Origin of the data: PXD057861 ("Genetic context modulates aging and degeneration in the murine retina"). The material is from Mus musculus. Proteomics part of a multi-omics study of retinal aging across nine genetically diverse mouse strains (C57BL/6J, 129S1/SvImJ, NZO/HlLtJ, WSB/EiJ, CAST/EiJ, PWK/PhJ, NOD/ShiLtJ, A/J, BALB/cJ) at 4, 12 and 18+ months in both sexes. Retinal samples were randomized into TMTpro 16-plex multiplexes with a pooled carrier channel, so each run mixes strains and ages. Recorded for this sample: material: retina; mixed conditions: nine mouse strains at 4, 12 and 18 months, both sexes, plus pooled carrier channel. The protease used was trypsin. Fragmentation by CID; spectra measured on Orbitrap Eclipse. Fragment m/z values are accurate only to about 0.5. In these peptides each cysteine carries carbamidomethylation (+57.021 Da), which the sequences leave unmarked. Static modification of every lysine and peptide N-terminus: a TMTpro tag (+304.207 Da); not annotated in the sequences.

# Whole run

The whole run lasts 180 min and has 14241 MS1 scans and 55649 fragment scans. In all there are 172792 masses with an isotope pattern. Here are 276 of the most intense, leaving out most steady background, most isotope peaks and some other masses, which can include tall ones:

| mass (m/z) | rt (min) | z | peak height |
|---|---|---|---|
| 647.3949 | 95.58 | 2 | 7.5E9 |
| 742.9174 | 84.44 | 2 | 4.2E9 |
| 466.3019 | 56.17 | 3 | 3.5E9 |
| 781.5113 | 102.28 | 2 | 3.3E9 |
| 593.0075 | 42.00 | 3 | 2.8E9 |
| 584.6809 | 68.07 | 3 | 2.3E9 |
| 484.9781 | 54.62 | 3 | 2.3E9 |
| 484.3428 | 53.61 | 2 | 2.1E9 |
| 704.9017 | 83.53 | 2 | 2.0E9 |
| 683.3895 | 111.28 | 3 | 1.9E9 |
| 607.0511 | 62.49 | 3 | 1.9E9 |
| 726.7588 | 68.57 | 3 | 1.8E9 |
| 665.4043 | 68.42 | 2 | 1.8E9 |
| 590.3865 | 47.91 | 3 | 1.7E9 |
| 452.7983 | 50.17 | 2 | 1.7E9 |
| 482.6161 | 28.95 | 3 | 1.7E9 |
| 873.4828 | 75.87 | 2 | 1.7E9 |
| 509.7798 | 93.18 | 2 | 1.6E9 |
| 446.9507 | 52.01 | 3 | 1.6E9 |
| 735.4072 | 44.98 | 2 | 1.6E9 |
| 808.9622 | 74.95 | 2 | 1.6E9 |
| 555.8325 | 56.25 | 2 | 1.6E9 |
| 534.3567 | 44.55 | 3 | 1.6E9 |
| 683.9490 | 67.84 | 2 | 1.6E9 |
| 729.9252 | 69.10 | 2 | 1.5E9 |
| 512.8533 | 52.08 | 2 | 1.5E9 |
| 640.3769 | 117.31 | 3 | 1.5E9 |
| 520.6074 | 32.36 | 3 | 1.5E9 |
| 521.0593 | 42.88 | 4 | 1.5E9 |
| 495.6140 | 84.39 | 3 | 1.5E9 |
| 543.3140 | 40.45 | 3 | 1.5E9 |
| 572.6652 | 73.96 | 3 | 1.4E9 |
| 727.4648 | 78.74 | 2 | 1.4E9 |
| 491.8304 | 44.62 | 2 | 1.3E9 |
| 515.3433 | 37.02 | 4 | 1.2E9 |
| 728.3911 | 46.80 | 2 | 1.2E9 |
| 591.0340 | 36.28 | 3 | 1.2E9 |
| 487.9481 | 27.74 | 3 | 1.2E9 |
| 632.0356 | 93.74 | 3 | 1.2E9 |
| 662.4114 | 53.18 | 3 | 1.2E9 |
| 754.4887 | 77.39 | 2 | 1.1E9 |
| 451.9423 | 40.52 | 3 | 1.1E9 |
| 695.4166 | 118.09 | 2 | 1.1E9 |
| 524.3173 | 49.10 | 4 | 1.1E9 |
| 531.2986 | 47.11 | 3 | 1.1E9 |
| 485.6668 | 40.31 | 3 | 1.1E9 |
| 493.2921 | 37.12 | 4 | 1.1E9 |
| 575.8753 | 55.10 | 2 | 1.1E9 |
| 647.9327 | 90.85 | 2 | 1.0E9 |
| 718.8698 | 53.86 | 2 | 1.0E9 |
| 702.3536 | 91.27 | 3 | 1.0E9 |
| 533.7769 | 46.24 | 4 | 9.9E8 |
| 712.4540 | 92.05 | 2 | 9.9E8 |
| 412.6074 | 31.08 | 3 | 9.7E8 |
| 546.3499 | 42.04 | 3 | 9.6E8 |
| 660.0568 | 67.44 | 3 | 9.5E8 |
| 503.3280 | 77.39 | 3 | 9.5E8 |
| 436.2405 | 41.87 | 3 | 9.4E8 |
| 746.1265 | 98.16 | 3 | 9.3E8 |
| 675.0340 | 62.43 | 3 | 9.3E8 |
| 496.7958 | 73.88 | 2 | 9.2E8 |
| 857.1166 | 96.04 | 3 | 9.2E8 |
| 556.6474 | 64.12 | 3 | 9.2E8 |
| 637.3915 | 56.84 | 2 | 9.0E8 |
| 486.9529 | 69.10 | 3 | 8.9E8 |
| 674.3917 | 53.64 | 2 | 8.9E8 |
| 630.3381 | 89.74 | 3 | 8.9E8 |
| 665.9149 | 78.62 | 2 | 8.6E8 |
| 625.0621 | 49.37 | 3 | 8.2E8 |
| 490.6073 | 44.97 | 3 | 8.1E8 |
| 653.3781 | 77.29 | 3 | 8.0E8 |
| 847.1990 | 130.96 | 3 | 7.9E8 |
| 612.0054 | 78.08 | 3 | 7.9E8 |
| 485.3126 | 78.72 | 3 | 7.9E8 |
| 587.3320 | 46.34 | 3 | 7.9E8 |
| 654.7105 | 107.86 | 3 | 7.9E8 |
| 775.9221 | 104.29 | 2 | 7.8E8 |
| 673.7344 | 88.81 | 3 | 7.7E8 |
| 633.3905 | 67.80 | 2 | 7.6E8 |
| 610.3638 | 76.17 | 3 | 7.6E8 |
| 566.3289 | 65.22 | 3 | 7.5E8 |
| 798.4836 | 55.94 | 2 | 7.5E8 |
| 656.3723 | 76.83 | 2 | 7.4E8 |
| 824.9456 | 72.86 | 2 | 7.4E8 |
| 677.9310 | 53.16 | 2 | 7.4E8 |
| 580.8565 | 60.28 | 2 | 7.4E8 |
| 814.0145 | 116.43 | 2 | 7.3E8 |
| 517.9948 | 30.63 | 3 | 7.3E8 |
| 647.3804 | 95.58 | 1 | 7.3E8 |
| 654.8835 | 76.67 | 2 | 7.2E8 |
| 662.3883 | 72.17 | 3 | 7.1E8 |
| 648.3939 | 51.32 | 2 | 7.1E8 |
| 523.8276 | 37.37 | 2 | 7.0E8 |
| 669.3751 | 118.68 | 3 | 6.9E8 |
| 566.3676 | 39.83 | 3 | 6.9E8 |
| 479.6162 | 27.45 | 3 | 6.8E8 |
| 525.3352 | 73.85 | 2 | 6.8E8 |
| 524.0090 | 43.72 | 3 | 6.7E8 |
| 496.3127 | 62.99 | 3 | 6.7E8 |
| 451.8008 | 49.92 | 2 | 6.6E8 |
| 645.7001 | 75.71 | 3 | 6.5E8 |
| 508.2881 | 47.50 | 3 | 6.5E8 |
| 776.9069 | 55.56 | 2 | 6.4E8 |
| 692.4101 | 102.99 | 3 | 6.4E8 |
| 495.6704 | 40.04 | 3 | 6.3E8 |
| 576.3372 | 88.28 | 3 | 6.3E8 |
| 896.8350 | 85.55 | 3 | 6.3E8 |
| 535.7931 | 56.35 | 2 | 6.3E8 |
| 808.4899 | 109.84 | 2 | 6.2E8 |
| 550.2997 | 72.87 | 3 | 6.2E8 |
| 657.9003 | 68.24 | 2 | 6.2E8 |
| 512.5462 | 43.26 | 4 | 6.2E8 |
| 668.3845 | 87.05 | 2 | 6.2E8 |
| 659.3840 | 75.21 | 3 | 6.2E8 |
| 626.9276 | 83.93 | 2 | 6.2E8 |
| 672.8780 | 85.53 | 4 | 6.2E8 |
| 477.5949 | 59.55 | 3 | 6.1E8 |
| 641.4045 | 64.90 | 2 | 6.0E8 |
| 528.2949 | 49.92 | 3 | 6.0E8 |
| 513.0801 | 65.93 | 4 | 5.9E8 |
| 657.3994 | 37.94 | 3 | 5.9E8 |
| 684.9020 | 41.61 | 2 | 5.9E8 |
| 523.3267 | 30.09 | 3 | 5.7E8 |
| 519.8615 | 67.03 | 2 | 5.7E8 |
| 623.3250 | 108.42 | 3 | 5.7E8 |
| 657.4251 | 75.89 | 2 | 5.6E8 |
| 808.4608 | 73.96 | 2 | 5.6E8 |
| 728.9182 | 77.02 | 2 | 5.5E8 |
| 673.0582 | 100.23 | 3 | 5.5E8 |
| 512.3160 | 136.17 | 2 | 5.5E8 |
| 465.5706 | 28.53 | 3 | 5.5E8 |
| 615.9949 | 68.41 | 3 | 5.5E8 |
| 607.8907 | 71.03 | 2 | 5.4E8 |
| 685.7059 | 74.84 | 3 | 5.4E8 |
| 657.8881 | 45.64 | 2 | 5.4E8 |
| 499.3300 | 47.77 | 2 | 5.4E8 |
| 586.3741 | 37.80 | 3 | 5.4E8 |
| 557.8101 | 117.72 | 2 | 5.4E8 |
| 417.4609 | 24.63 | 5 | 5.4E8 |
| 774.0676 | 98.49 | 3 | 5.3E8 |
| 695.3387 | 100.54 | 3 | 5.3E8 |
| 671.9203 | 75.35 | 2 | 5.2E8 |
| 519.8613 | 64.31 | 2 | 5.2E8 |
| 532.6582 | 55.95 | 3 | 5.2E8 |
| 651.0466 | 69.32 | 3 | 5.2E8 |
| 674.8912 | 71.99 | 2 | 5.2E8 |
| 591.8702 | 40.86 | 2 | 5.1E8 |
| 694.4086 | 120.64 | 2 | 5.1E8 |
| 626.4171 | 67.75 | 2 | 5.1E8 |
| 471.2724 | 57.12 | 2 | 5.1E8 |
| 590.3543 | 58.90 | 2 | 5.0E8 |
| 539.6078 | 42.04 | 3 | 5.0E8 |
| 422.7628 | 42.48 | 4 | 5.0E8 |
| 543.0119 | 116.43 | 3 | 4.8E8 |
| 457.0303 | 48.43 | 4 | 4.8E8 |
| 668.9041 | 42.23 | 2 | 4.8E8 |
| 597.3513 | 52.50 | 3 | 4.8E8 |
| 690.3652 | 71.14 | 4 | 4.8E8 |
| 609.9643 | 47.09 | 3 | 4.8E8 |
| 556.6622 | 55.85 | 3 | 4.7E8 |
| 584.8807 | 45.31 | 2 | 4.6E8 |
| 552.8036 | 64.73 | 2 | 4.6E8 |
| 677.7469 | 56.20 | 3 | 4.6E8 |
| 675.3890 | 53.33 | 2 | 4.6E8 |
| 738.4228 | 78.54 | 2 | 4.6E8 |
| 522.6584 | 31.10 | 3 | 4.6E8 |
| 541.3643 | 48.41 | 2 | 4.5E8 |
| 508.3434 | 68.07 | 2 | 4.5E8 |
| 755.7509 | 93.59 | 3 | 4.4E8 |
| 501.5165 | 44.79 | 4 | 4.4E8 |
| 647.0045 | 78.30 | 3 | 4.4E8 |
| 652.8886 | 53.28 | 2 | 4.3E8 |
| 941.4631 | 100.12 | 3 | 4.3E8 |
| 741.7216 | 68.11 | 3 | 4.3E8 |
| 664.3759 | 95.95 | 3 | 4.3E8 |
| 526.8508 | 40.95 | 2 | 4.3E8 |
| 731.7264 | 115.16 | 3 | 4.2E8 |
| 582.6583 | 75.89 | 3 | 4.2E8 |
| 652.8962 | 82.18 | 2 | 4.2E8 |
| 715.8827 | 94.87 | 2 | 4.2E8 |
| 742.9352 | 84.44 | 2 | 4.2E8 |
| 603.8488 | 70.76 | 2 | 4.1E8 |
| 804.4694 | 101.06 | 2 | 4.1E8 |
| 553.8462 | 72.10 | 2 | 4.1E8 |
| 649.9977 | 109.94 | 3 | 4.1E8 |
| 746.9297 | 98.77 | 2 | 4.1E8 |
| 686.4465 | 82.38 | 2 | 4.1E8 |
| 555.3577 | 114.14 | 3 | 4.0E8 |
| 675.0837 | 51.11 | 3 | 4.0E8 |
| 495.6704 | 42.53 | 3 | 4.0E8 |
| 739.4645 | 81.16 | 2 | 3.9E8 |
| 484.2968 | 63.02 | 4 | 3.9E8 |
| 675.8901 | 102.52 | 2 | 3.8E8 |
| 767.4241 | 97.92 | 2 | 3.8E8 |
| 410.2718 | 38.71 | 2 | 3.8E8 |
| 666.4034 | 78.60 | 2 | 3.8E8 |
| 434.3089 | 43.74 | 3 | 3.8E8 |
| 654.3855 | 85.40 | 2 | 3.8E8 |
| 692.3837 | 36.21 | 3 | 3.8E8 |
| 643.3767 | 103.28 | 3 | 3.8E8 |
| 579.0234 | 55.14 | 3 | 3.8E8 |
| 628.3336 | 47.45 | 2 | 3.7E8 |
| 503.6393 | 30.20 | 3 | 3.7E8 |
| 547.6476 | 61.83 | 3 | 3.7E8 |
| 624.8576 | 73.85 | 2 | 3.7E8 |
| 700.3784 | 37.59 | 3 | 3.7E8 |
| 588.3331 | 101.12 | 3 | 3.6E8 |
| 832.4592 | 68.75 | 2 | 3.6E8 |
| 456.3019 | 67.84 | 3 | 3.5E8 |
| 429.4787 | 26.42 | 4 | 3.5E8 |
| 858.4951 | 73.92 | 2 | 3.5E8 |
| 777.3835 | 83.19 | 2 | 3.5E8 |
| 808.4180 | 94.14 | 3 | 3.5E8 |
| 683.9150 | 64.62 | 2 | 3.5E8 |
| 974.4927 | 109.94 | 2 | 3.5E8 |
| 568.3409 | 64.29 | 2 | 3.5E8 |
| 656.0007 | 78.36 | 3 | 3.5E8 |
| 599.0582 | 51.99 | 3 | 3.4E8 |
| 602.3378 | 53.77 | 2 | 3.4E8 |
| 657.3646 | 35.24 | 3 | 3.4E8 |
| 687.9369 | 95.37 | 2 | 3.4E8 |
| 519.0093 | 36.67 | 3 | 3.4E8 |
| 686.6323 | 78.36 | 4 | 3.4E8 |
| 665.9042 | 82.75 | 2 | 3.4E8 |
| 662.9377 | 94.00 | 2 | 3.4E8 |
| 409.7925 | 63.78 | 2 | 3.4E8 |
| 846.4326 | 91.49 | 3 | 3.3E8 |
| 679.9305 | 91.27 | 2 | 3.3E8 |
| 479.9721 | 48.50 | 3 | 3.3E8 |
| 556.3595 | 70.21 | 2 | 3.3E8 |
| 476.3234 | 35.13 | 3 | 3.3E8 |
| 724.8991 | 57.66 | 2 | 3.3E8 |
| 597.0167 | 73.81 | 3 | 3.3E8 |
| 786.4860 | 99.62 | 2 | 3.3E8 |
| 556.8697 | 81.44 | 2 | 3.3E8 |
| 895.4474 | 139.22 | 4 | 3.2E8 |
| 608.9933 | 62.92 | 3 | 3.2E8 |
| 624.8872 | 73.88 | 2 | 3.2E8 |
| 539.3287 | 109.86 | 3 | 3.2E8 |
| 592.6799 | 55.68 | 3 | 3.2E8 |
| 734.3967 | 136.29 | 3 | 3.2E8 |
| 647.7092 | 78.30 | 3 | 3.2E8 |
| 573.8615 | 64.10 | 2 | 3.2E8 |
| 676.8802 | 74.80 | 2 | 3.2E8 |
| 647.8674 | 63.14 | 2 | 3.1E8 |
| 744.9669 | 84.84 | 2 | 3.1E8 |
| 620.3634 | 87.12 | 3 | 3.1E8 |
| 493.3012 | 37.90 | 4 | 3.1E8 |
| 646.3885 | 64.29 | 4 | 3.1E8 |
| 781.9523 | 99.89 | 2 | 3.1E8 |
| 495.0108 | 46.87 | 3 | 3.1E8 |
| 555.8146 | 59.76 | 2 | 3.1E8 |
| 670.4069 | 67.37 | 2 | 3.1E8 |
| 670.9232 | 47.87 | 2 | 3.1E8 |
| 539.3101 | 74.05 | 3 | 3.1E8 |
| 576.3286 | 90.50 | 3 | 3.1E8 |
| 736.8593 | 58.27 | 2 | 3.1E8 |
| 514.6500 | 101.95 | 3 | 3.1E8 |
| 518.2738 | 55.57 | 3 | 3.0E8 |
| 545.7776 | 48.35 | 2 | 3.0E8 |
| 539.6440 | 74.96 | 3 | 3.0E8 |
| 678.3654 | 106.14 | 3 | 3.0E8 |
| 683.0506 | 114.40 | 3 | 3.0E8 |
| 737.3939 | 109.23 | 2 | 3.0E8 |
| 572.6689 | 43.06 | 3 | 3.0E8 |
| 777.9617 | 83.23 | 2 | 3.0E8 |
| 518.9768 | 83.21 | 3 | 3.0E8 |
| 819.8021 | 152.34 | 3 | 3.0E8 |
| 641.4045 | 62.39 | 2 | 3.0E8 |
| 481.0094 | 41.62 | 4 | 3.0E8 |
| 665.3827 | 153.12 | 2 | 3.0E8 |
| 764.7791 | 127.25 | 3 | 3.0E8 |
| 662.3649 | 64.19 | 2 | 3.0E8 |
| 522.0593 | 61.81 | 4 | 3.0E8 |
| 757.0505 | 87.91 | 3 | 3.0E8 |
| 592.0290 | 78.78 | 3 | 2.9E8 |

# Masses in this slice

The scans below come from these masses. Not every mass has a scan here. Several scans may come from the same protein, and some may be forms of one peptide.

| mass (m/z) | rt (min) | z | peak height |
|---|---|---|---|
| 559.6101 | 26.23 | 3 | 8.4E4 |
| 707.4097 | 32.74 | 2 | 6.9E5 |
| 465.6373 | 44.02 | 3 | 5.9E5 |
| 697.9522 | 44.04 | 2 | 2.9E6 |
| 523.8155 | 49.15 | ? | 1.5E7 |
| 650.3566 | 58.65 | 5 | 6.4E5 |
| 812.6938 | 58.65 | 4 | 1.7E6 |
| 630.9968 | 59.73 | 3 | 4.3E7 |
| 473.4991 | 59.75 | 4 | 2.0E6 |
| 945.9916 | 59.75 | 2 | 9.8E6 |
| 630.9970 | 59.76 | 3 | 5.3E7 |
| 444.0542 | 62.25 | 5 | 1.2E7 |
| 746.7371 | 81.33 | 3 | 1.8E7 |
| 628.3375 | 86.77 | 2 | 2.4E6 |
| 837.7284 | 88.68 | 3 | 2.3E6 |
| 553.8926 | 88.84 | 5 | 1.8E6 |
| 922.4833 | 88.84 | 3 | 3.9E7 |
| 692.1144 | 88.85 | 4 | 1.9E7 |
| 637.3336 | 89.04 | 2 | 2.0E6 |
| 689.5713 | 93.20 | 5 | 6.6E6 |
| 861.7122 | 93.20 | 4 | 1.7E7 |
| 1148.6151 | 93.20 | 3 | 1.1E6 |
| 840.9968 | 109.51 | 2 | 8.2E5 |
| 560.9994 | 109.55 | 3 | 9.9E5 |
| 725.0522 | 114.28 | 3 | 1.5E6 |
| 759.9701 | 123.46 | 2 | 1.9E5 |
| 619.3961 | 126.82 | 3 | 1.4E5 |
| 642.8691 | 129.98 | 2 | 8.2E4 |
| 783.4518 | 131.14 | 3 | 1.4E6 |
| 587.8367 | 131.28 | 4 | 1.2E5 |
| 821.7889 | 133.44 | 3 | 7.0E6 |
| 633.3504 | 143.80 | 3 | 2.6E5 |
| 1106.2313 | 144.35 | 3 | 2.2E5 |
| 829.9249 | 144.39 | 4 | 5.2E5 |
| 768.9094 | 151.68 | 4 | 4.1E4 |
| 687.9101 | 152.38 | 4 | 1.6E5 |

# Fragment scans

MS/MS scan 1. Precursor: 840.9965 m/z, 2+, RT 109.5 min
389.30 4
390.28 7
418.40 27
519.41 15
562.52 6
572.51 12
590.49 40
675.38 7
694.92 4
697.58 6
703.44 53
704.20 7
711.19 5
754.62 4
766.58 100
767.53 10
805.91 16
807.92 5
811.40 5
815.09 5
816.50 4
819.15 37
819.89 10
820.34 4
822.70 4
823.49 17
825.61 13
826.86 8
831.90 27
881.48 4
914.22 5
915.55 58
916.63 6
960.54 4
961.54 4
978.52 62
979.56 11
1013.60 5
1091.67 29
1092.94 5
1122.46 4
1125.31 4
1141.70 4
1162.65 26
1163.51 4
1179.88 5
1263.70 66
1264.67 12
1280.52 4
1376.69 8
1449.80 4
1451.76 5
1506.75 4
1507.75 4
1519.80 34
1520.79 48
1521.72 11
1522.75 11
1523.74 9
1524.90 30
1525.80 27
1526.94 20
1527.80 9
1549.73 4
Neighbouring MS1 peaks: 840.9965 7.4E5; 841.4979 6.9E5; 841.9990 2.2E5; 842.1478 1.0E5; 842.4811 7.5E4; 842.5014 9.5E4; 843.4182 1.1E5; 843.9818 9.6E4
Match: LTALPDYTLTLR (0.99)
Source protein: Neuroligin-3 (Nlgn3, Q8BYM5)
Annotation: y3 at 389.30 | y6 at 766.58 | y7 at 881.48 | y8 at 978.52 | y9 at 1091.67 | y10 at 1162.65 | y11 at 1263.70 | b1 at 418.40 | b2 at 519.41 | b3 at 590.49 | b4 at 703.44 | b6 at 915.55 | y8-H2O at 960.54 | b3-H2O at 572.51 | a1 at 390.28 | a3 at 562.52 | precursor-H2O²⁺ at 831.90 | y6 iso1 at 767.53 | b6 iso1 at 916.63 | y8 iso1 at 979.56 | y10 iso1 at 1163.51 | y11 iso1 at 1264.67

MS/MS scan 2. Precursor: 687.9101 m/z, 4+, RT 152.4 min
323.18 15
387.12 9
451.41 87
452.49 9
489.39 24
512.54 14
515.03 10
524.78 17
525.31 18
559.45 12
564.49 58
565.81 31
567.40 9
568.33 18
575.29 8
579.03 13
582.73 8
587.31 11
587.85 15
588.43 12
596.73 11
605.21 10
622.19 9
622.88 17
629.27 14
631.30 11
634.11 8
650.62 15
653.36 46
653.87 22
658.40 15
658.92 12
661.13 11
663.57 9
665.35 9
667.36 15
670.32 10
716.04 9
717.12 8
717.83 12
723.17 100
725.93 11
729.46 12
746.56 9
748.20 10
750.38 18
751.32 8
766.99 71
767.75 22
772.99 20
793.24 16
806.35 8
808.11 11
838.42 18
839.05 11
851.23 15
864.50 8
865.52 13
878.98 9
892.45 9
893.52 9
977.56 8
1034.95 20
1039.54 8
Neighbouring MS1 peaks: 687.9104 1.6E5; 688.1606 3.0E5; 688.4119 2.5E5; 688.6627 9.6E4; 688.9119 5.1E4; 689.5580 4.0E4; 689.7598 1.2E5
Match: MISDLIASGIQPLQNLSVLK (0.99)
Source protein: Maleylacetoacetate isomerase (Gstz1, Q9WVL0)
Annotation: y1 at 451.41 | y2 at 564.49 | y3 at 663.57 | y4 at 750.38 | y13²⁺ at 851.23 | b5 at 864.50 | b10²⁺ at 653.36 | y1 iso1 at 452.49

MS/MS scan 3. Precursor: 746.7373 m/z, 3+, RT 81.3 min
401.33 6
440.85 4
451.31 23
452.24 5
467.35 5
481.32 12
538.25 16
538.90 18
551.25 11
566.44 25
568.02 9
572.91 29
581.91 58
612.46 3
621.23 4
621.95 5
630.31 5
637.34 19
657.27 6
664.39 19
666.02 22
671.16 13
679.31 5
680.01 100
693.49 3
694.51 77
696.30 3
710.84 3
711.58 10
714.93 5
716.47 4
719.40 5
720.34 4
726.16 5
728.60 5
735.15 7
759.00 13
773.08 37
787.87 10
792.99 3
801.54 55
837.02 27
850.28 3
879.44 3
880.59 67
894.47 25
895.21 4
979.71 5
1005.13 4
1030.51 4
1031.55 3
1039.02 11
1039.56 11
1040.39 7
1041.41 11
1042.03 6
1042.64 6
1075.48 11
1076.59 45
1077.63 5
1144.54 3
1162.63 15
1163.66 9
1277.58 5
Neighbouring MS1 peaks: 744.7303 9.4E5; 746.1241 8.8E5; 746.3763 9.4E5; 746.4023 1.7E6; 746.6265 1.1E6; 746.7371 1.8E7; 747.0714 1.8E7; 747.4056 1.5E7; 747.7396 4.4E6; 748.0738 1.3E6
Match: FVIHCNSPVWGADK (0.99)
Source protein: Core histone macro-H2A.1 (Macroh2a1, Q9QZQ8)
Annotation: y1 at 451.31 | y2 at 566.44 | y3 at 637.34 | y4 at 694.51 | y5 at 880.59 | y5²⁺ at 440.85 | y6 at 979.71 | y7 at 1076.59 | y7²⁺ at 538.90 | y9 at 1277.58 | y10²⁺ at 719.40 | y11²⁺ at 787.87 | b2 at 551.25 | b3 at 664.39 | b4²⁺ at 401.33 | b5²⁺ at 481.32 | b6 at 1075.48 | b6²⁺ at 538.25 | b7 at 1162.63 | b7²⁺ at 581.91 | b9²⁺ at 680.01 | b10²⁺ at 773.08 | b12²⁺ at 837.02 | b7-H2O at 1144.54 | b7-H2O²⁺ at 572.91 | b4 or b11²⁺ at 801.54 | y7 iso1 at 1077.63

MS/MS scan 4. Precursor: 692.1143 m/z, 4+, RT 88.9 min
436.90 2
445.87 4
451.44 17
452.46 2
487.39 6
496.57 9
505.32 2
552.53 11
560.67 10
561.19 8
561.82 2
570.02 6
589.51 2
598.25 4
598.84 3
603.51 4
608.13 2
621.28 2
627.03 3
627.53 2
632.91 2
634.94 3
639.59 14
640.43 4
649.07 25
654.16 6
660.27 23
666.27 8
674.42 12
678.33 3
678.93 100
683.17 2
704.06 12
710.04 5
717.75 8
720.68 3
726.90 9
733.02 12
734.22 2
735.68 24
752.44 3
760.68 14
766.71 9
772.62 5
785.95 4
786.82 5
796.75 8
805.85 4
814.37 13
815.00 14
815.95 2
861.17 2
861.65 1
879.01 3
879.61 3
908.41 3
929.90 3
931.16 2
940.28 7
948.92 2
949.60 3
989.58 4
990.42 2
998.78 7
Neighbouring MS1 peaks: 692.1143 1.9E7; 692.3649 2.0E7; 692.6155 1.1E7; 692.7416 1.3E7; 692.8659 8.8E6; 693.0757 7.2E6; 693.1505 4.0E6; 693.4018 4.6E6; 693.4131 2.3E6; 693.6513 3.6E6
Match: AASADSTTEGTPTDGFTVLSTK (0.90)
Source protein: Core histone macro-H2A.1 (Macroh2a1, Q9QZQ8)
Annotation: y1 at 451.44 | y2 at 552.53 | y3 at 639.59 | y11²⁺ at 735.68 | y13²⁺ at 814.37 | b11²⁺ at 649.07 | y1 iso1 at 452.46 | y3 iso1 at 640.43

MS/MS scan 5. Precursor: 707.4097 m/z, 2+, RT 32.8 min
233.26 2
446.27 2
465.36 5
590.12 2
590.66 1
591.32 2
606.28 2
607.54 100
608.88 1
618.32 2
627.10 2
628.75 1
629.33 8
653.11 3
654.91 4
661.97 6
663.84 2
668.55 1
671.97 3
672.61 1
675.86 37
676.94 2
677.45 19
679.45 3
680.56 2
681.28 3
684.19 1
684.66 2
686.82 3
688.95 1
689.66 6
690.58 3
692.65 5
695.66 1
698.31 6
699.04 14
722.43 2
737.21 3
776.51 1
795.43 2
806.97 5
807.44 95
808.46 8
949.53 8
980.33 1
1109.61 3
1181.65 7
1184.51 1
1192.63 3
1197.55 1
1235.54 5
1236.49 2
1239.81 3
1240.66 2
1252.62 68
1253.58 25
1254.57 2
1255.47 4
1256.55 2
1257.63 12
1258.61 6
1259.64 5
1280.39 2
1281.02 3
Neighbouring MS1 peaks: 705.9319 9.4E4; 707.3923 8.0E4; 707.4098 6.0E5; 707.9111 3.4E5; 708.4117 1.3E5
Match: CGGIDKR (0.85)
Source protein: Elongation factor 1-alpha 1 (Eef1a1, P10126) (or a close relative)
Annotation: y2 at 607.54 | y3 at 722.43 | y6 at 949.53 | b1 at 465.36 | b5 at 807.44 | b6 at 1239.81 | b5 iso1 at 808.46 | b6 iso1 at 1240.66

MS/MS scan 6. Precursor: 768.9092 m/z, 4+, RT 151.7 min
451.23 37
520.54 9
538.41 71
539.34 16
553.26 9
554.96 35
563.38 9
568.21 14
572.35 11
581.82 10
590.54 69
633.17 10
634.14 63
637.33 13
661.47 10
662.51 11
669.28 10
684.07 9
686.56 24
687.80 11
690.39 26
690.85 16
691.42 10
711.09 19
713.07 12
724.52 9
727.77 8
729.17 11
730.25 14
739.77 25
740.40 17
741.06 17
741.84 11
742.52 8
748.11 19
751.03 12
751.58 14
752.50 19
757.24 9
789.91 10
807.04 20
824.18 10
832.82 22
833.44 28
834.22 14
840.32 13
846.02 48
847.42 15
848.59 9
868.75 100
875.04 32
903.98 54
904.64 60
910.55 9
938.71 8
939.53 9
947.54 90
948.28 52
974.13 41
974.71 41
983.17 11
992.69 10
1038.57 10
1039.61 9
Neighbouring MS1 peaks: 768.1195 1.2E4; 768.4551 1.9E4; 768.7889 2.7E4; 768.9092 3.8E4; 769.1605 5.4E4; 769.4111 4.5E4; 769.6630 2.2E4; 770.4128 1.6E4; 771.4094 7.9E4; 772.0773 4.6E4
Match: YNTAADALAALVDAAASAPQMDVSK (0.99)
Source protein: Nuclear receptor corepressor 1 (Ncor1, Q60974)
Annotation: y1 at 451.23 | y2 at 538.41 | y3 at 637.33 | y4 at 752.50 | y7²⁺ at 554.96 | y8²⁺ at 590.54 | y14²⁺ at 847.42 | y16²⁺ at 939.53 | b15²⁺ at 868.75 | b17²⁺ at 947.54 | b18²⁺ at 983.17 | b18-H2O²⁺ at 974.13 | y9²⁺ or b10²⁺ at 634.14 | y12²⁺ or b12²⁺ at 740.40 | y15²⁺ or b16²⁺ at 903.98 | y2 iso1 at 539.34

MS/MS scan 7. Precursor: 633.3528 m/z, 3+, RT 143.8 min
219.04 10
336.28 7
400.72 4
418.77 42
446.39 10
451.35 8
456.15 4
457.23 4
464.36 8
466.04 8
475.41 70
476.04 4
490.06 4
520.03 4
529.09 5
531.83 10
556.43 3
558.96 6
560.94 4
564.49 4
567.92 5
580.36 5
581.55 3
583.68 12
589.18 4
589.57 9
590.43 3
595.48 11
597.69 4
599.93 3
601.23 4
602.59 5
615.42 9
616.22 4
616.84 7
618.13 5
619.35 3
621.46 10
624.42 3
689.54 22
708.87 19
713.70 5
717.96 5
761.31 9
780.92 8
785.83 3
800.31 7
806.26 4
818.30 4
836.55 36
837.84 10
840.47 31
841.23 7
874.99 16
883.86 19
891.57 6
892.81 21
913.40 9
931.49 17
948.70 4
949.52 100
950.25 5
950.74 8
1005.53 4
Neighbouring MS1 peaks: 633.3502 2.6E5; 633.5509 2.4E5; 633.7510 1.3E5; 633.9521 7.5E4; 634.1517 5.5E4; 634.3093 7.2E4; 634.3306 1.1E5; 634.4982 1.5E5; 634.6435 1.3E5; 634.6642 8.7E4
Match: VLTAFLPDSSVSGTSL (0.90)
Source protein: Protein furry homolog (Fry, E9Q8I9)
Annotation: y2 at 219.04 | y5 at 464.36 | y10 at 949.52 | b4 at 689.54 | b5 at 836.55 | b5²⁺ at 418.77 | b11²⁺ at 717.96 | b12²⁺ at 761.31 | b14²⁺ at 840.47 | b15²⁺ at 883.86 | y5-H2O at 446.39 | b11-H2O²⁺ at 708.87 | b15-H2O²⁺ at 874.99 | b6²⁺ or y10²⁺ at 475.41 | b6-H2O or y10-H2O at 931.49

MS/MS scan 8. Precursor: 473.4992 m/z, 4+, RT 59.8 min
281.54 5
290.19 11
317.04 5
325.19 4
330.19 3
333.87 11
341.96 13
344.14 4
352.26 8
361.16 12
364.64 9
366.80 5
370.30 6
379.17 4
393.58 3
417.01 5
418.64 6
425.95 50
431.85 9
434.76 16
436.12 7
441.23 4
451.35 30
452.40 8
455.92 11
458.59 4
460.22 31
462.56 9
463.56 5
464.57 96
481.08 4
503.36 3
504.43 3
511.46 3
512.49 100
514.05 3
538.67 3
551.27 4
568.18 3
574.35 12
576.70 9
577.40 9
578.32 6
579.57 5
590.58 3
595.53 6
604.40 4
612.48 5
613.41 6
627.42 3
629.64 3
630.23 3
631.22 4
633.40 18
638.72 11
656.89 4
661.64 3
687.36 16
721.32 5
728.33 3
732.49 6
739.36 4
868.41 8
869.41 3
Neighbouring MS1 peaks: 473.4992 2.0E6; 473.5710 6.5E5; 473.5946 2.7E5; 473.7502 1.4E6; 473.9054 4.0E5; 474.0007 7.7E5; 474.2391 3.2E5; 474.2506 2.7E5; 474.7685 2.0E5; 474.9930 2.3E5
Match: MDSTEPPYSQK (0.99)
Source protein: Elongation factor 1-alpha 1 (Eef1a1, P10126)
Annotation: y1 at 451.35 | y2²⁺ at 290.19 | y3²⁺ at 333.87 | y6²⁺ at 512.49 | y7²⁺ at 576.70 | y8²⁺ at 627.42 | b2 at 551.27 | b4 at 739.36 | b5 at 868.41 | b5²⁺ at 434.76 | b5-H2O²⁺ at 425.95 | y1 iso1 at 452.40 | b5 iso1 at 869.41

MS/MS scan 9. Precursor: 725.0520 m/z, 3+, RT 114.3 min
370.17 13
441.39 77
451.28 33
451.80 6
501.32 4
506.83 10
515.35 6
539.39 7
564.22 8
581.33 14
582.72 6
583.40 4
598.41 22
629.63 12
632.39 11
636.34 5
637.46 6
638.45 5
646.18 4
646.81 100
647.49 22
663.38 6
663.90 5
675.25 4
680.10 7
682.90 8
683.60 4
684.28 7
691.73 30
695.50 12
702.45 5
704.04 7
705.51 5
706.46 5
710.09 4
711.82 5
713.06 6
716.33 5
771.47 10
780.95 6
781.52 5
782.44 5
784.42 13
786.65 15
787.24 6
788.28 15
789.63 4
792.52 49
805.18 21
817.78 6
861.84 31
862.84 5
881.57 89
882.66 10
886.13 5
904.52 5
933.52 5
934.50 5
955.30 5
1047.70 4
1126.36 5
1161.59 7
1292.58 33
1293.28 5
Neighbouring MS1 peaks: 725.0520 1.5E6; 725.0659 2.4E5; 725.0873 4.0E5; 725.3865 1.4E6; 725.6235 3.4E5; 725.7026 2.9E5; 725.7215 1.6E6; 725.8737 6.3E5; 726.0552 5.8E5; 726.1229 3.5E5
Match: NMLEPSANMPWFK (0.99)
Source protein: Elongation factor 1-alpha 1 (Eef1a1, P10126)
Annotation: y1 at 451.28 | y2 at 598.41 | y3 at 784.42 | y4 at 881.57 | y4²⁺ at 441.39 | y5²⁺ at 506.83 | y9²⁺ at 691.73 | b3 at 663.38 | b4 at 792.52 | b8 at 1161.59 | b9 at 1292.58 | b9²⁺ at 646.81 | b10²⁺ at 695.50 | b11²⁺ at 788.28 | b12²⁺ at 861.84 | b8²⁺ or y2-NH3 at 581.33 | y4 iso1 at 882.66

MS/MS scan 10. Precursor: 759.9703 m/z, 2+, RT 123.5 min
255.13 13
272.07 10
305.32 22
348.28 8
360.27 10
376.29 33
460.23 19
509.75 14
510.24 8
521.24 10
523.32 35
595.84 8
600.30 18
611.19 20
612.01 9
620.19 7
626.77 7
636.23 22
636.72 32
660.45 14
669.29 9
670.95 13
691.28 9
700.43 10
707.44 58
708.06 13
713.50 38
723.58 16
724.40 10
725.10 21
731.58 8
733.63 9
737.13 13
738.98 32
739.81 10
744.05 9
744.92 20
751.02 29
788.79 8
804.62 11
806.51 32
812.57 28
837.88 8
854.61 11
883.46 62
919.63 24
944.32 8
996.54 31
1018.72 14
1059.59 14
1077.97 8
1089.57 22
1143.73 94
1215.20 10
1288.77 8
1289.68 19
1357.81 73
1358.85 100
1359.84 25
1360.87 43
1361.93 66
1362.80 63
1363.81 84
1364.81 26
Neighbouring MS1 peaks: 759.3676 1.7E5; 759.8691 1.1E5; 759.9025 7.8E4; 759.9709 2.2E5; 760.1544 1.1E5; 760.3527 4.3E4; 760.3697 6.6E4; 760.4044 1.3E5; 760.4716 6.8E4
Match: AFLAVLVASAPR (0.99)
Source protein: Beta-1,3-galactosyltransferase 6 (B3galt6, Q91Z92)
Annotation: y2 at 272.07 | y6 at 600.30 | y7 at 713.50 | y8 at 812.57 | y9 at 883.46 | y10 at 996.54 | y11 at 1143.73 | b1 at 376.29 | b2 at 523.32 | b3 at 636.23 | b4 at 707.44 | b5 at 806.51 | b6 at 919.63 | b7 at 1018.72 | b8 at 1089.57 | y2-NH3 at 255.13 | a1 at 348.28 | precursor-H2O²⁺ at 751.02

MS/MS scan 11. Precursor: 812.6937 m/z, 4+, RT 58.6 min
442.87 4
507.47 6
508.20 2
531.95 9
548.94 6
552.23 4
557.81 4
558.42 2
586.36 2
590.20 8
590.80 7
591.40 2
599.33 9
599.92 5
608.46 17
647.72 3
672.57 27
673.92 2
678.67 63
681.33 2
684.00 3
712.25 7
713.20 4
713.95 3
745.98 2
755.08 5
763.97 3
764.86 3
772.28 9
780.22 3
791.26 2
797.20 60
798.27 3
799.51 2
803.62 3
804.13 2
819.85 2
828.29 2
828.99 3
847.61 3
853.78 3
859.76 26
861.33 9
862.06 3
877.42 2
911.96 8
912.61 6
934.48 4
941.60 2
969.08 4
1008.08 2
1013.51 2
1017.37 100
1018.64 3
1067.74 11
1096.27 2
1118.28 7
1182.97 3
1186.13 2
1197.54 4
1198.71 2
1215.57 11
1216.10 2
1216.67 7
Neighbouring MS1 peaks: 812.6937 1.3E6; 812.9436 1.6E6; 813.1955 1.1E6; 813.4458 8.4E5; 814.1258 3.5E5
Match: HTEPN[+0.9840]ETTPLTEPEKGPVETK (0.95)
Source protein: a variant or close relative of Neural cell adhesion molecule 1 (Ncam1, P13595)
Annotation: y2 at 552.23 | y6 at 934.48 | y9²⁺ at 797.20 | y10²⁺ at 861.33 | y11²⁺ at 911.96 | y13²⁺ at 1017.37 | y13³⁺ at 678.67 | y14²⁺ at 1067.74 | y15²⁺ at 1118.28 | y18³⁺ at 859.76 | b6 at 1013.51 | b8 at 1215.57 | b11²⁺ at 763.97 | b15³⁺ at 772.28 | b8-H2O at 1197.54 | b8-H2O²⁺ at 599.33 | b8²⁺ or y11³⁺ at 608.46 | b3 or y13-H2O³⁺ at 672.57 | b8-H2O iso1 at 1198.71

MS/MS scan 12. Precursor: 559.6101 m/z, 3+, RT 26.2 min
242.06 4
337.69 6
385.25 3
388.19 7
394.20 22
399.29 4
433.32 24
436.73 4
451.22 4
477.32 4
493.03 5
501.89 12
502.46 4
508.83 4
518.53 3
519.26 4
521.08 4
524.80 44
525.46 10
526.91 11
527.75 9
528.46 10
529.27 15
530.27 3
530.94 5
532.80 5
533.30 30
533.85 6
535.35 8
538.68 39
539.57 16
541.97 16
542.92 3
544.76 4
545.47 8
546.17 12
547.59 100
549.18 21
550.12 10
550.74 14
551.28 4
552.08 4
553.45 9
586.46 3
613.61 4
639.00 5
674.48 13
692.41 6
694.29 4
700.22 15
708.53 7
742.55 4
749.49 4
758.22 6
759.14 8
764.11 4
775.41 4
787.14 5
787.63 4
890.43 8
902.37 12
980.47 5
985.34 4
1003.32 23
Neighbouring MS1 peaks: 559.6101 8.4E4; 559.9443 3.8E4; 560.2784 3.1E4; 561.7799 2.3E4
Match: QLQTDSGDEHSR (0.99)
Source protein: Tetratricopeptide repeat protein 5 (Ttc5, Q99LG4)
Annotation: y3 at 399.29 | y6 at 700.22 | y7²⁺ at 394.20 | y8 at 902.37 | y9 at 1003.32 | b1 at 433.32 | b2 at 546.17 | b3 at 674.48 | b4 at 775.41 | b5 at 890.43 | b10²⁺ at 708.53 | b2-NH3 at 529.27 | y4 or b2-H2O at 528.46 | b2-NH3 iso1 at 530.27

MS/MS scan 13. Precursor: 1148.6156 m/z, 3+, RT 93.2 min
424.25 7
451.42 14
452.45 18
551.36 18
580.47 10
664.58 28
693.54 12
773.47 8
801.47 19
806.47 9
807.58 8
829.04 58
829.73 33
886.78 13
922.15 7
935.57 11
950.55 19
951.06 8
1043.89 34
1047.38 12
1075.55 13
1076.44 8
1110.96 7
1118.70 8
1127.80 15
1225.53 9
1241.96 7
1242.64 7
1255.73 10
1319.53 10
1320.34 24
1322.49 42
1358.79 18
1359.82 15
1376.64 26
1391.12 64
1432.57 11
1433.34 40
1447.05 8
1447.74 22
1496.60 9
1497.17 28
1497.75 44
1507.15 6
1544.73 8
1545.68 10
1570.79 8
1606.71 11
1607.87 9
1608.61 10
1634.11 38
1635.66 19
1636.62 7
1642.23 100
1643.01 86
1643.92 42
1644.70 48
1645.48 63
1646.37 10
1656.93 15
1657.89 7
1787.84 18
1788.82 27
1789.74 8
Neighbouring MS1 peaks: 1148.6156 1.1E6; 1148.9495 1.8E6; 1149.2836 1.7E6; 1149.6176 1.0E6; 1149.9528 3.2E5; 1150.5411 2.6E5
Relative to scan 3, this peptide measures about 1205.63 Da heavier. Shared peaks include scan 3's b2, b3, b6 and y1. Shifted by that mass, divided by the ion's charge: that scan's y5²⁺ to 1043.89 (y12²⁺ here), y10²⁺ to 1322.49 (y17²⁺ here), y11²⁺ to 1391.12 (y18²⁺ here).
Match: FVIHCNSPVWGADKCEELLEK (0.99)
Source protein: Core histone macro-H2A.1 (Macroh2a1, Q9QZQ8)
Annotation: y1 at 451.42 | y2 at 580.47 | y3 at 693.54 | y4 at 806.47 | y5 at 935.57 | y8 at 1656.93 | y9²⁺ at 886.78 | y10²⁺ at 922.15 | y11²⁺ at 950.55 | y12²⁺ at 1043.89 | y17²⁺ at 1322.49 | y18²⁺ at 1391.12 | y19²⁺ at 1447.74 | b1 at 452.45 | b2 at 551.36 | b3 at 664.58 | b6 at 1075.55 | b9 at 1358.79 | b10 at 1544.73 | b13 at 1787.84 | b14²⁺ at 1110.96 | b17²⁺ at 1319.53 | b18²⁺ at 1376.64 | b19²⁺ at 1432.57 | b20²⁺ at 1497.75 | a1 at 424.25 | b4 or b11²⁺ at 801.47 | b6 iso1 at 1076.44 | b9 iso1 at 1359.82 | y8 iso1 at 1657.89

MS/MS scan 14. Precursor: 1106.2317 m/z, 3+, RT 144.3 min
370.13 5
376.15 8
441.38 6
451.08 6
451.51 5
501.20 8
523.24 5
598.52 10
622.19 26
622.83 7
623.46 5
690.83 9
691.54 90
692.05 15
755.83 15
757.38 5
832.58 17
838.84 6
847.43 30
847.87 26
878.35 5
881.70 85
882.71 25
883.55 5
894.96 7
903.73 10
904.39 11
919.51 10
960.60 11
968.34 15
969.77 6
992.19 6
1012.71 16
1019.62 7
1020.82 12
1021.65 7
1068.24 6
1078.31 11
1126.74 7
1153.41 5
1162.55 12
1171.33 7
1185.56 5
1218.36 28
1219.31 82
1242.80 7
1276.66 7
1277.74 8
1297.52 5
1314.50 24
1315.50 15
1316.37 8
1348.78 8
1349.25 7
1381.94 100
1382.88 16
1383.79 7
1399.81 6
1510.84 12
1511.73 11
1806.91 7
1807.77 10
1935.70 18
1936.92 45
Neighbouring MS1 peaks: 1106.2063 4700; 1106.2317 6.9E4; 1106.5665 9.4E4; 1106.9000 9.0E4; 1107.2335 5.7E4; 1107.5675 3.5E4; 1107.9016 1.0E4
Against scan 9, the neutral mass is about 1143.54 Da heavier. The peaks in common include that scan's y1, y2, y4 and y4²⁺. Shifted by that mass, divided by the ion's charge: that scan's b3 to 1806.91 (b14 here), y5²⁺ to 1078.31 (y16²⁺ here).
Match: AFVPISGWNGDNMLEPSANMPWFK (0.99)
Source protein: Elongation factor 1-alpha 1 (Eef1a1, P10126)
Annotation: y1 at 451.51 | y2 at 598.52 | y4 at 881.70 | y4²⁺ at 441.38 | y5 at 1012.71 | y6 at 1126.74 | y9 at 1381.94 | y10 at 1510.84 | y10²⁺ at 755.83 | y12²⁺ at 878.35 | y15²⁺ at 1020.82 | y16²⁺ at 1078.31 | y17²⁺ at 1171.33 | b1 at 376.15 | b2 at 523.24 | b5 at 832.58 | b6 at 919.51 | b9 at 1276.66 | b13²⁺ at 847.43 | b14 at 1806.91 | b14²⁺ at 904.39 | b15²⁺ at 968.34 | b19²⁺ at 1153.41 | b14-H2O²⁺ at 894.96 | y9²⁺ or a4 at 691.54 | y4 iso1 at 882.71 | y9 iso1 at 1382.88 | y10 iso1 at 1511.73 | b14 iso1 at 1807.77

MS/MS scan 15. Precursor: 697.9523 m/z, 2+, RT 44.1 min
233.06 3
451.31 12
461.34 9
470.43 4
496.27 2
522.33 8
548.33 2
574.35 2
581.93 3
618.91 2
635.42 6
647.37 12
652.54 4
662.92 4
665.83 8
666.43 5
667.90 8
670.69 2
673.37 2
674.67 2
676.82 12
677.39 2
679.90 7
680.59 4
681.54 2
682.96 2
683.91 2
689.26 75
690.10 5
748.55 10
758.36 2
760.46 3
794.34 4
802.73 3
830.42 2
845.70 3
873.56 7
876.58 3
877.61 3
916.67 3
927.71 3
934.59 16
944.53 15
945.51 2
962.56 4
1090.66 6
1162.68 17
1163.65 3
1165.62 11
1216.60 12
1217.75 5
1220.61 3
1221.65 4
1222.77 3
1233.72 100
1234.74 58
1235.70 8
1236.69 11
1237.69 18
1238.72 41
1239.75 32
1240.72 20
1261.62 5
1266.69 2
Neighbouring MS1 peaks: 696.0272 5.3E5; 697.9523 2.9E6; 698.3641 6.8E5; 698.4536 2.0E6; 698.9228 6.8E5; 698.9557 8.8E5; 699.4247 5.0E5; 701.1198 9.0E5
Match: RGEIIAK (0.99)
Source protein: Heterogeneous nuclear ribonucleoprotein M (Hnrnpm, Q9D0E1)
Annotation: y1 at 451.31 | y2 at 522.33 | y3 at 635.42 | y4 at 748.55 | y5 at 877.61 | y6 at 934.59 | b1 at 461.34 | b3 at 647.37 | b4 at 760.46 | b5 at 873.56 | b6 at 944.53 | precursor-H2O²⁺ at 689.26 | b6 iso1 at 945.51

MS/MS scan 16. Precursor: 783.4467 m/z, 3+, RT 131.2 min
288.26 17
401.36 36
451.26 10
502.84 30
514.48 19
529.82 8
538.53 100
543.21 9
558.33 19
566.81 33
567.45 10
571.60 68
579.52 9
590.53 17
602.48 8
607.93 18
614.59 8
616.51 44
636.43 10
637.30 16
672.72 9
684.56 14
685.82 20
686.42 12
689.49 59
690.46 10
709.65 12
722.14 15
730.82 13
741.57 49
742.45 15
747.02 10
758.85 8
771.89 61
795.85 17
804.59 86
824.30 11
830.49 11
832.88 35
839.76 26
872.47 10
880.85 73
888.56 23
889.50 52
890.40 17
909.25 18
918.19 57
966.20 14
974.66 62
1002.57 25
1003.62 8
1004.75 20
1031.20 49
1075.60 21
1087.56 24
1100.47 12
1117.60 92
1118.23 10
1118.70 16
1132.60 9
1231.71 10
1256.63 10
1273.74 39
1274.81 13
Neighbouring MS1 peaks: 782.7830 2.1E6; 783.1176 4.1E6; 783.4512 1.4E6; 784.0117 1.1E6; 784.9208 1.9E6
Match: LTAVSNNAGVDNFGLGLLLR (0.99)
Source protein: Succinyl-CoA:3-ketoacid coenzyme A transferase 1, mitochondrial (Oxct1, Q9D0K2)
Annotation: y2 at 288.26 | y3 at 401.36 | y4 at 514.48 | y5 at 571.60 | y6 at 684.56 | y7 at 741.57 | y8 at 888.56 | y9 at 1002.57 | y10 at 1117.60 | y12 at 1273.74 | y12²⁺ at 637.30 | y16²⁺ at 830.49 | y19²⁺ at 966.20 | b3 at 590.53 | b4 at 689.49 | b8 at 1075.60 | b8²⁺ at 538.53 | b9 at 1132.60 | b10 at 1231.71 | b10²⁺ at 616.51 | b12²⁺ at 730.82 | b13²⁺ at 804.59 | b14²⁺ at 832.88 | b15²⁺ at 889.50 | b16²⁺ at 918.19 | b17²⁺ at 974.66 | b18²⁺ at 1031.20 | b19²⁺ at 1087.56 | b6-H2O at 872.47 | b12-H2O²⁺ at 722.14 | b16-H2O²⁺ at 909.25 | b4 iso1 at 690.46 | y7 iso1 at 742.45 | y9 iso1 at 1003.62 | y12 iso1 at 1274.81

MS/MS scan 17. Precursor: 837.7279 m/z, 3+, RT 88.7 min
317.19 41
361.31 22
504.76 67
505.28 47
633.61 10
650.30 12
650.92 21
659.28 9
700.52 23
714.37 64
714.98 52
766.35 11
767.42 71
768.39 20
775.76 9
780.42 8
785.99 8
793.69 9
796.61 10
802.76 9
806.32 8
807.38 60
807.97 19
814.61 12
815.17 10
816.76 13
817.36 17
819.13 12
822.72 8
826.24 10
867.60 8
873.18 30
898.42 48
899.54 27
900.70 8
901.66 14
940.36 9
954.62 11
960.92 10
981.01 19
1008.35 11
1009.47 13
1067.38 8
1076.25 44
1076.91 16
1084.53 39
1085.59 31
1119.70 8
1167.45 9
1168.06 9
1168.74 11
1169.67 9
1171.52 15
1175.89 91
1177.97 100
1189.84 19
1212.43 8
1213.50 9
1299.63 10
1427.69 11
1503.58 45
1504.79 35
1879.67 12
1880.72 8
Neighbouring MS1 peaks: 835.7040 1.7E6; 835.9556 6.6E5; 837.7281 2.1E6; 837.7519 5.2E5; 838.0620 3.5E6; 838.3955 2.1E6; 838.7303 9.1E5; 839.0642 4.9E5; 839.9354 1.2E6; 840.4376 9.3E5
Match: RGDYPDYQQWMGFSDSVR (0.99)
Source protein: Gamma-crystallin D (Crygd, P04342) (or a close relative)
Annotation: y3 at 361.31 | y7 at 767.42 | y8 at 898.42 | y9 at 1084.53 | y10 at 1212.43 | y12 at 1503.58 | y15²⁺ at 940.36 | b3²⁺ at 317.19 | b4 at 796.61 | b6²⁺ at 504.76 | b7 at 1171.52 | b8 at 1299.63 | b8²⁺ at 650.30 | b9 at 1427.69 | b9²⁺ at 714.37 | b10²⁺ at 807.38 | b11²⁺ at 873.18 | b12²⁺ at 901.66 | b15²⁺ at 1076.25 | b16²⁺ at 1119.70 | b14-H2O²⁺ at 1009.47 | y7 iso1 at 768.39 | y8 iso1 at 899.54 | y9 iso1 at 1085.59

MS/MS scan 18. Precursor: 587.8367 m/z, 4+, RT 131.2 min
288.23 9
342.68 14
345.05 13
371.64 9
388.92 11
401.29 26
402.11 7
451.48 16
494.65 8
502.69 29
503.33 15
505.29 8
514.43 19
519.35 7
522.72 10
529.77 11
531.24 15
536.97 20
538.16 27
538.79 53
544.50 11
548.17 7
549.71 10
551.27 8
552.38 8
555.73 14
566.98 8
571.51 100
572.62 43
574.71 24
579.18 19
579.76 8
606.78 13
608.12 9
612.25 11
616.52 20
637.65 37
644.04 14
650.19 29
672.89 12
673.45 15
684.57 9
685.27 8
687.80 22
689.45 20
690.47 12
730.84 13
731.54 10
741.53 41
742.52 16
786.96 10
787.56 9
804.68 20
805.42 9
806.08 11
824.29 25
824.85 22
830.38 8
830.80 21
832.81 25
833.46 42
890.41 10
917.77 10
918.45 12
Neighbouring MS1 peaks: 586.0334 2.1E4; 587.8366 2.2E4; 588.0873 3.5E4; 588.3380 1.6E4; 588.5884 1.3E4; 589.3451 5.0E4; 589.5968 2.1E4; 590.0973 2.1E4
Same neutral mass as scan 16, at another charge and at about the same time. Shared peaks include that scan's y2, y3, y4, y5, y6, y7, y12²⁺ and y16²⁺.
Match: LTAVSNNAGVDNFGLGLLLR (0.99)
Source protein: Succinyl-CoA:3-ketoacid coenzyme A transferase 1, mitochondrial (Oxct1, Q9D0K2)
Annotation: y2 at 288.23 | y3 at 401.29 | y4 at 514.43 | y5 at 571.51 | y6 at 684.57 | y7 at 741.53 | y12²⁺ at 637.65 | y13²⁺ at 672.89 | y15²⁺ at 786.96 | y16²⁺ at 830.38 | b2 at 519.35 | b4 at 689.45 | b9²⁺ at 566.98 | b10²⁺ at 616.52 | b12²⁺ at 730.84 | b13²⁺ at 804.68 | y3 iso1 at 402.11 | y5 iso1 at 572.62 | y7 iso1 at 742.52

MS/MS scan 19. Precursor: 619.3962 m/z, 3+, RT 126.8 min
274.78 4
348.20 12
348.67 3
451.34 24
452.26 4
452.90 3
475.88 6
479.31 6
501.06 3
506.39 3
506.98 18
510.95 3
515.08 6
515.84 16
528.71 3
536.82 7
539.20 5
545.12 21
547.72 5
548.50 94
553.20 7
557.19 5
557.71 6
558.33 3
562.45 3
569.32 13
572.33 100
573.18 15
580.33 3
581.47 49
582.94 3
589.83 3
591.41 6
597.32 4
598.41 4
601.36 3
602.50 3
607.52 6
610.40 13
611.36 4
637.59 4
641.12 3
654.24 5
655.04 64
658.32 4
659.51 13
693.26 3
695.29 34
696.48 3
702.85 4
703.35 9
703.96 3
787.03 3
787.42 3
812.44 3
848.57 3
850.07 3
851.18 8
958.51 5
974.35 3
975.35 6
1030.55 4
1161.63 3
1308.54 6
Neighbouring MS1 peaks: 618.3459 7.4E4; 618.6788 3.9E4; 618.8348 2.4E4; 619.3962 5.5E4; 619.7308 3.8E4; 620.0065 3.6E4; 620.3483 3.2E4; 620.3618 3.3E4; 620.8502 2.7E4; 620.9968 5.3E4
Match: LITITTTLFPK (0.85)
Source protein: Protein furry homolog (Fry, E9Q8I9)
Annotation: y1 at 451.34 | y2 at 548.50 | y3 at 695.29 | y3²⁺ at 348.20 | b8 at 1161.63 | b8²⁺ at 581.47 | b9²⁺ at 655.04 | b10²⁺ at 703.35 | b7-H2O at 1030.55 | b7-H2O²⁺ at 515.84 | b8-H2O²⁺ at 572.33 | y1 iso1 at 452.26 | y3 iso1 at 696.48

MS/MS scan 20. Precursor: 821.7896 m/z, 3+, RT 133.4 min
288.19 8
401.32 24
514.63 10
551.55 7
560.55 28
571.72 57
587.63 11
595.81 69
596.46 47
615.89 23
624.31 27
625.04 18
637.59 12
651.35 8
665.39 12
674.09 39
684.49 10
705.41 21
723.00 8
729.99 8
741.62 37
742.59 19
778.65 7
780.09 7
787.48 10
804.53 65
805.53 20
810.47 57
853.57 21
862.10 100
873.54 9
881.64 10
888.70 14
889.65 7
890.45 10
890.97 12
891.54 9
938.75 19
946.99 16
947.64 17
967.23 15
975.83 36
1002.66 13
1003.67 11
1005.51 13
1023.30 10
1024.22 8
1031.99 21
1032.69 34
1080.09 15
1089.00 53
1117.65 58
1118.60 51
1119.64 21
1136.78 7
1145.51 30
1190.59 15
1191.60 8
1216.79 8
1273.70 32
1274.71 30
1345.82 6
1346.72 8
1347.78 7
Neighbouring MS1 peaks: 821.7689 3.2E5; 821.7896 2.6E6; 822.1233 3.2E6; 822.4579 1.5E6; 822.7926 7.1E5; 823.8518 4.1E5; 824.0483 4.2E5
Relative to scan 16, this peptide measures about 115.03 Da heavier. Shared peaks include that scan's y3, y6, y7, y8, y9, y10, y12 and y12²⁺. Moved by the same mass, divided by the ion's charge: scan 16's b3 to 705.41 (b4 here), b4 to 804.53 (b5 here), b8 to 1190.59 (b9 here), b8²⁺ to 595.81 (b9²⁺ here), b10 to 1346.72 (b11 here).
Match: DLTAVSNNAGVDNFGLGLLLR (0.99)
Source protein: Succinyl-CoA:3-ketoacid coenzyme A transferase 1, mitochondrial (Oxct1, Q9D0K2)
Annotation: y2 at 288.19 | y3 at 401.32 | y6 at 684.49 | y7 at 741.62 | y8 at 888.70 | y9 at 1002.66 | y10 at 1117.65 | y11 at 1216.79 | y12 at 1273.70 | y12²⁺ at 637.59 | y14²⁺ at 729.99 | b4 at 705.41 | b5 at 804.53 | b7 at 1005.51 | b8²⁺ at 560.55 | b9 at 1190.59 | b9²⁺ at 595.81 | b10²⁺ at 624.31 | b11 at 1346.72 | b11²⁺ at 674.09 | b14²⁺ at 862.10 | b15²⁺ at 890.45 | b16²⁺ at 946.99 | b17²⁺ at 975.83 | b18²⁺ at 1031.99 | b19²⁺ at 1089.00 | b20²⁺ at 1145.51 | b6-H2O at 873.54 | b15-H2O²⁺ at 881.64 | y7 iso1 at 742.59 | b5 iso1 at 805.53 | y8 iso1 at 889.65 | y10 iso1 at 1118.60 | b9 iso1 at 1191.60 | y12 iso1 at 1274.71 | b11 iso1 at 1347.78

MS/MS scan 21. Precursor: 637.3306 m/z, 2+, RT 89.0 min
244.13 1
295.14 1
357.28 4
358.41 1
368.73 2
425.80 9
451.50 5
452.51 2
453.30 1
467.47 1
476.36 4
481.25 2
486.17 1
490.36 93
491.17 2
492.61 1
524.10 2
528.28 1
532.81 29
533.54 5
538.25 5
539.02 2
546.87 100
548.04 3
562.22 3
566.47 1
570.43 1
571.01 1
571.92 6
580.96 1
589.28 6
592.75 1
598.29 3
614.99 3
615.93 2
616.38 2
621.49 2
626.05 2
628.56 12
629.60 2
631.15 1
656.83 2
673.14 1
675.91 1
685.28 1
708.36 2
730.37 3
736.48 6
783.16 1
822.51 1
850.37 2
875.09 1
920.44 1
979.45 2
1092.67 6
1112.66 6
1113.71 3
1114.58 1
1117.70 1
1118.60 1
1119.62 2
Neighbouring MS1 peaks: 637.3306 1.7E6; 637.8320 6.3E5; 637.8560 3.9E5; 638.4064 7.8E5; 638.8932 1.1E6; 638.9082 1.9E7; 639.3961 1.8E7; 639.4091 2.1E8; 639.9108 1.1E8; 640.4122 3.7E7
Match: FHFNEIY (0.99)
Source protein: Gamma-crystallin D (Crygd, P04342)
Annotation: y4 at 538.25 | b2 at 589.28 | b3 at 736.48 | b4²⁺ at 425.80 | b5 at 979.45 | b5²⁺ at 490.36 | b6 at 1092.67 | b6²⁺ at 546.87 | precursor-H2O²⁺ at 628.56

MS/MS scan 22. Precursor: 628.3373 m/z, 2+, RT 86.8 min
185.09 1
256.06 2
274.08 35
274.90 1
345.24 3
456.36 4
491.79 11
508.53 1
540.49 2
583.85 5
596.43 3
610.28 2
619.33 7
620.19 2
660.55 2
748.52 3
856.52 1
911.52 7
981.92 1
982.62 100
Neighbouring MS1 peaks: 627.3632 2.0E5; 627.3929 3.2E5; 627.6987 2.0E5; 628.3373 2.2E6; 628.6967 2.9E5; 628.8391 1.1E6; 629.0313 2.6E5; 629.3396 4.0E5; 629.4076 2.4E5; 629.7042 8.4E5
Match: LAMQYAPSA (0.99)
Source protein: Coatomer subunit epsilon (Cope, O89079)
Annotation: y3 at 274.08 | y4 at 345.24 | b4 at 748.52 | b5 at 911.52 | b6 at 982.62 | b6²⁺ at 491.79

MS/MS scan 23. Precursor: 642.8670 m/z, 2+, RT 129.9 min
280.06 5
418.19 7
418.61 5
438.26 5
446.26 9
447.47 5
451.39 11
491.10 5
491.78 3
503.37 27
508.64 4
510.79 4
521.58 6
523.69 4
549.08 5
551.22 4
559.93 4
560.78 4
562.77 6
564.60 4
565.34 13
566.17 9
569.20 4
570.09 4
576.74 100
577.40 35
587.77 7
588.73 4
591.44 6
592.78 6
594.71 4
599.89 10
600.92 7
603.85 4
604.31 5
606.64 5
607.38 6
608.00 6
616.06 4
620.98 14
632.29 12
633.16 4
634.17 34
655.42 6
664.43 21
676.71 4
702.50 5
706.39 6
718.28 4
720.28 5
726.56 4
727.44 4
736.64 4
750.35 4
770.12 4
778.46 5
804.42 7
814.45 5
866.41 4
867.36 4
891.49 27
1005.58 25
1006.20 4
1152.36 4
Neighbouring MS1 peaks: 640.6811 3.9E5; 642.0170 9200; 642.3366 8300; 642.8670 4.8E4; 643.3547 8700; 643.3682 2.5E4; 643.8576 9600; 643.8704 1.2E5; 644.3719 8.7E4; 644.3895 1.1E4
Match: LFVGGLNFN (0.99)
Source protein: RNA-binding protein 3 (Rbm3, O89086)
Annotation: y2 at 280.06 | y7 at 720.28 | y8 at 867.36 | b1 at 418.19 | b2 at 565.34 | b3 at 664.43 | b5 at 778.46 | b6 at 891.49 | b7 at 1005.58 | y6-NH3 at 604.31 | precursor-H2O²⁺ at 634.17

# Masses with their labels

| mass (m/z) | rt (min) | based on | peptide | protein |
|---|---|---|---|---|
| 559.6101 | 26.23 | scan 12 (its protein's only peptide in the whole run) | QLQTDSGDEHSR | Ttc5 (rests on one peptide) |
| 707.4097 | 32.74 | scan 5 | CGGIDKR | Eef1a1 (or a close relative) |
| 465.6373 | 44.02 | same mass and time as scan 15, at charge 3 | RGEIIAK | Hnrnpm |
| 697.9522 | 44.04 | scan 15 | RGEIIAK | Hnrnpm |
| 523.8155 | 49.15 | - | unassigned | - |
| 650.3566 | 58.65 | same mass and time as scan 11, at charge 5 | HTEPN[+0.9840]ETTPLTEPEKGPVETK | a variant or close relative of Ncam1 |
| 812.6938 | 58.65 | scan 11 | HTEPN[+0.9840]ETTPLTEPEKGPVETK | a variant or close relative of Ncam1 |
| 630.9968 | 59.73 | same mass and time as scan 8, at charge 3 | MDSTEPPYSQK | Eef1a1 |
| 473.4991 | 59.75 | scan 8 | MDSTEPPYSQK | Eef1a1 |
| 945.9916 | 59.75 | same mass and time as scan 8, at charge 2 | MDSTEPPYSQK | Eef1a1 |
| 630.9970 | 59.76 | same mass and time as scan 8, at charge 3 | MDSTEPPYSQK | Eef1a1 |
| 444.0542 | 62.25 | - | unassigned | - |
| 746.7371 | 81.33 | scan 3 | FVIHCNSPVWGADK | Macroh2a1 |
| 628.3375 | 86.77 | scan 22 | LAMQYAPSA | Cope |
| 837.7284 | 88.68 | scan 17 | RGDYPDYQQWMGFSDSVR | Crygd (or a close relative) |
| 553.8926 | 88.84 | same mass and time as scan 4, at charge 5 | AASADSTTEGTPTDGFTVLSTK | Macroh2a1 |
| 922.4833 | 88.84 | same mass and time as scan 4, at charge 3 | AASADSTTEGTPTDGFTVLSTK | Macroh2a1 |
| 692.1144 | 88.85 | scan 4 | AASADSTTEGTPTDGFTVLSTK | Macroh2a1 |
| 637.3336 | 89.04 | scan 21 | FHFNEIY | Crygd |
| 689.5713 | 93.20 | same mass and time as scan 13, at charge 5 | FVIHCNSPVWGADKCEELLEK | Macroh2a1 |
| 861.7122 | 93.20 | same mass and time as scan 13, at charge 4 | FVIHCNSPVWGADKCEELLEK | Macroh2a1 |
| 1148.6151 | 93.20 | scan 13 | FVIHCNSPVWGADKCEELLEK | Macroh2a1 |
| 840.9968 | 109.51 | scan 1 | LTALPDYTLTLR | Nlgn3 |
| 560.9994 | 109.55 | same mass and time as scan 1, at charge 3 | LTALPDYTLTLR | Nlgn3 |
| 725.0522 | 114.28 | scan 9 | NMLEPSANMPWFK | Eef1a1 |
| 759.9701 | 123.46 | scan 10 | AFLAVLVASAPR | B3galt6 |
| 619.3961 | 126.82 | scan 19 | LITITTTLFPK | Fry |
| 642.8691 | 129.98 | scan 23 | LFVGGLNFN | Rbm3 |
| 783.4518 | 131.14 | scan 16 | LTAVSNNAGVDNFGLGLLLR | Oxct1 |
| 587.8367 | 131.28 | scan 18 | LTAVSNNAGVDNFGLGLLLR | Oxct1 |
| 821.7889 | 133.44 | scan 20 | DLTAVSNNAGVDNFGLGLLLR | Oxct1 |
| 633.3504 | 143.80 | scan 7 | VLTAFLPDSSVSGTSL | Fry |
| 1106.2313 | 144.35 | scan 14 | AFVPISGWNGDNMLEPSANMPWFK | Eef1a1 |
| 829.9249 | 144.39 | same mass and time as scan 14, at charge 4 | AFVPISGWNGDNMLEPSANMPWFK | Eef1a1 |
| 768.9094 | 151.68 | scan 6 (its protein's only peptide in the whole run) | YNTAADALAALVDAAASAPQMDVSK | Ncor1 (rests on one peptide) |
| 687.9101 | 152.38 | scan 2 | MISDLIASGIQPLQNLSVLK | Gstz1 |

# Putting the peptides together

- Scans 3, 4 and 13: 3 peptides of Core histone macro-H2A.1 (Macroh2a1, Q9QZQ8). These scans cover residues 168-189 and 269-289 of its 369 residues.
- Scans 5, 8, 9 and 14: 4 peptides of Elongation factor 1-alpha 1 (Eef1a1, P10126). These scans cover residues 31-37, 155-165 and 189-212 of its 462 residues. 1 of the peptides could also come from a close relative.
- Scans 7 and 19: 2 peptides of Protein furry homolog (Fry, E9Q8I9). These scans cover residues 430-440 and 3005-3020 of its 3020 residues.
- Scans 16, 18 and 20: 2 peptides of Succinyl-CoA:3-ketoacid coenzyme A transferase 1, mitochondrial (Oxct1, Q9D0K2). These scans cover residues 84-104 of its 520 residues.
- Scans 17 and 21: 2 peptides of Gamma-crystallin D (Crygd, P04342). These scans cover residues 60-77 and 116-122 of its 174 residues. 1 of the peptides could also come from a close relative.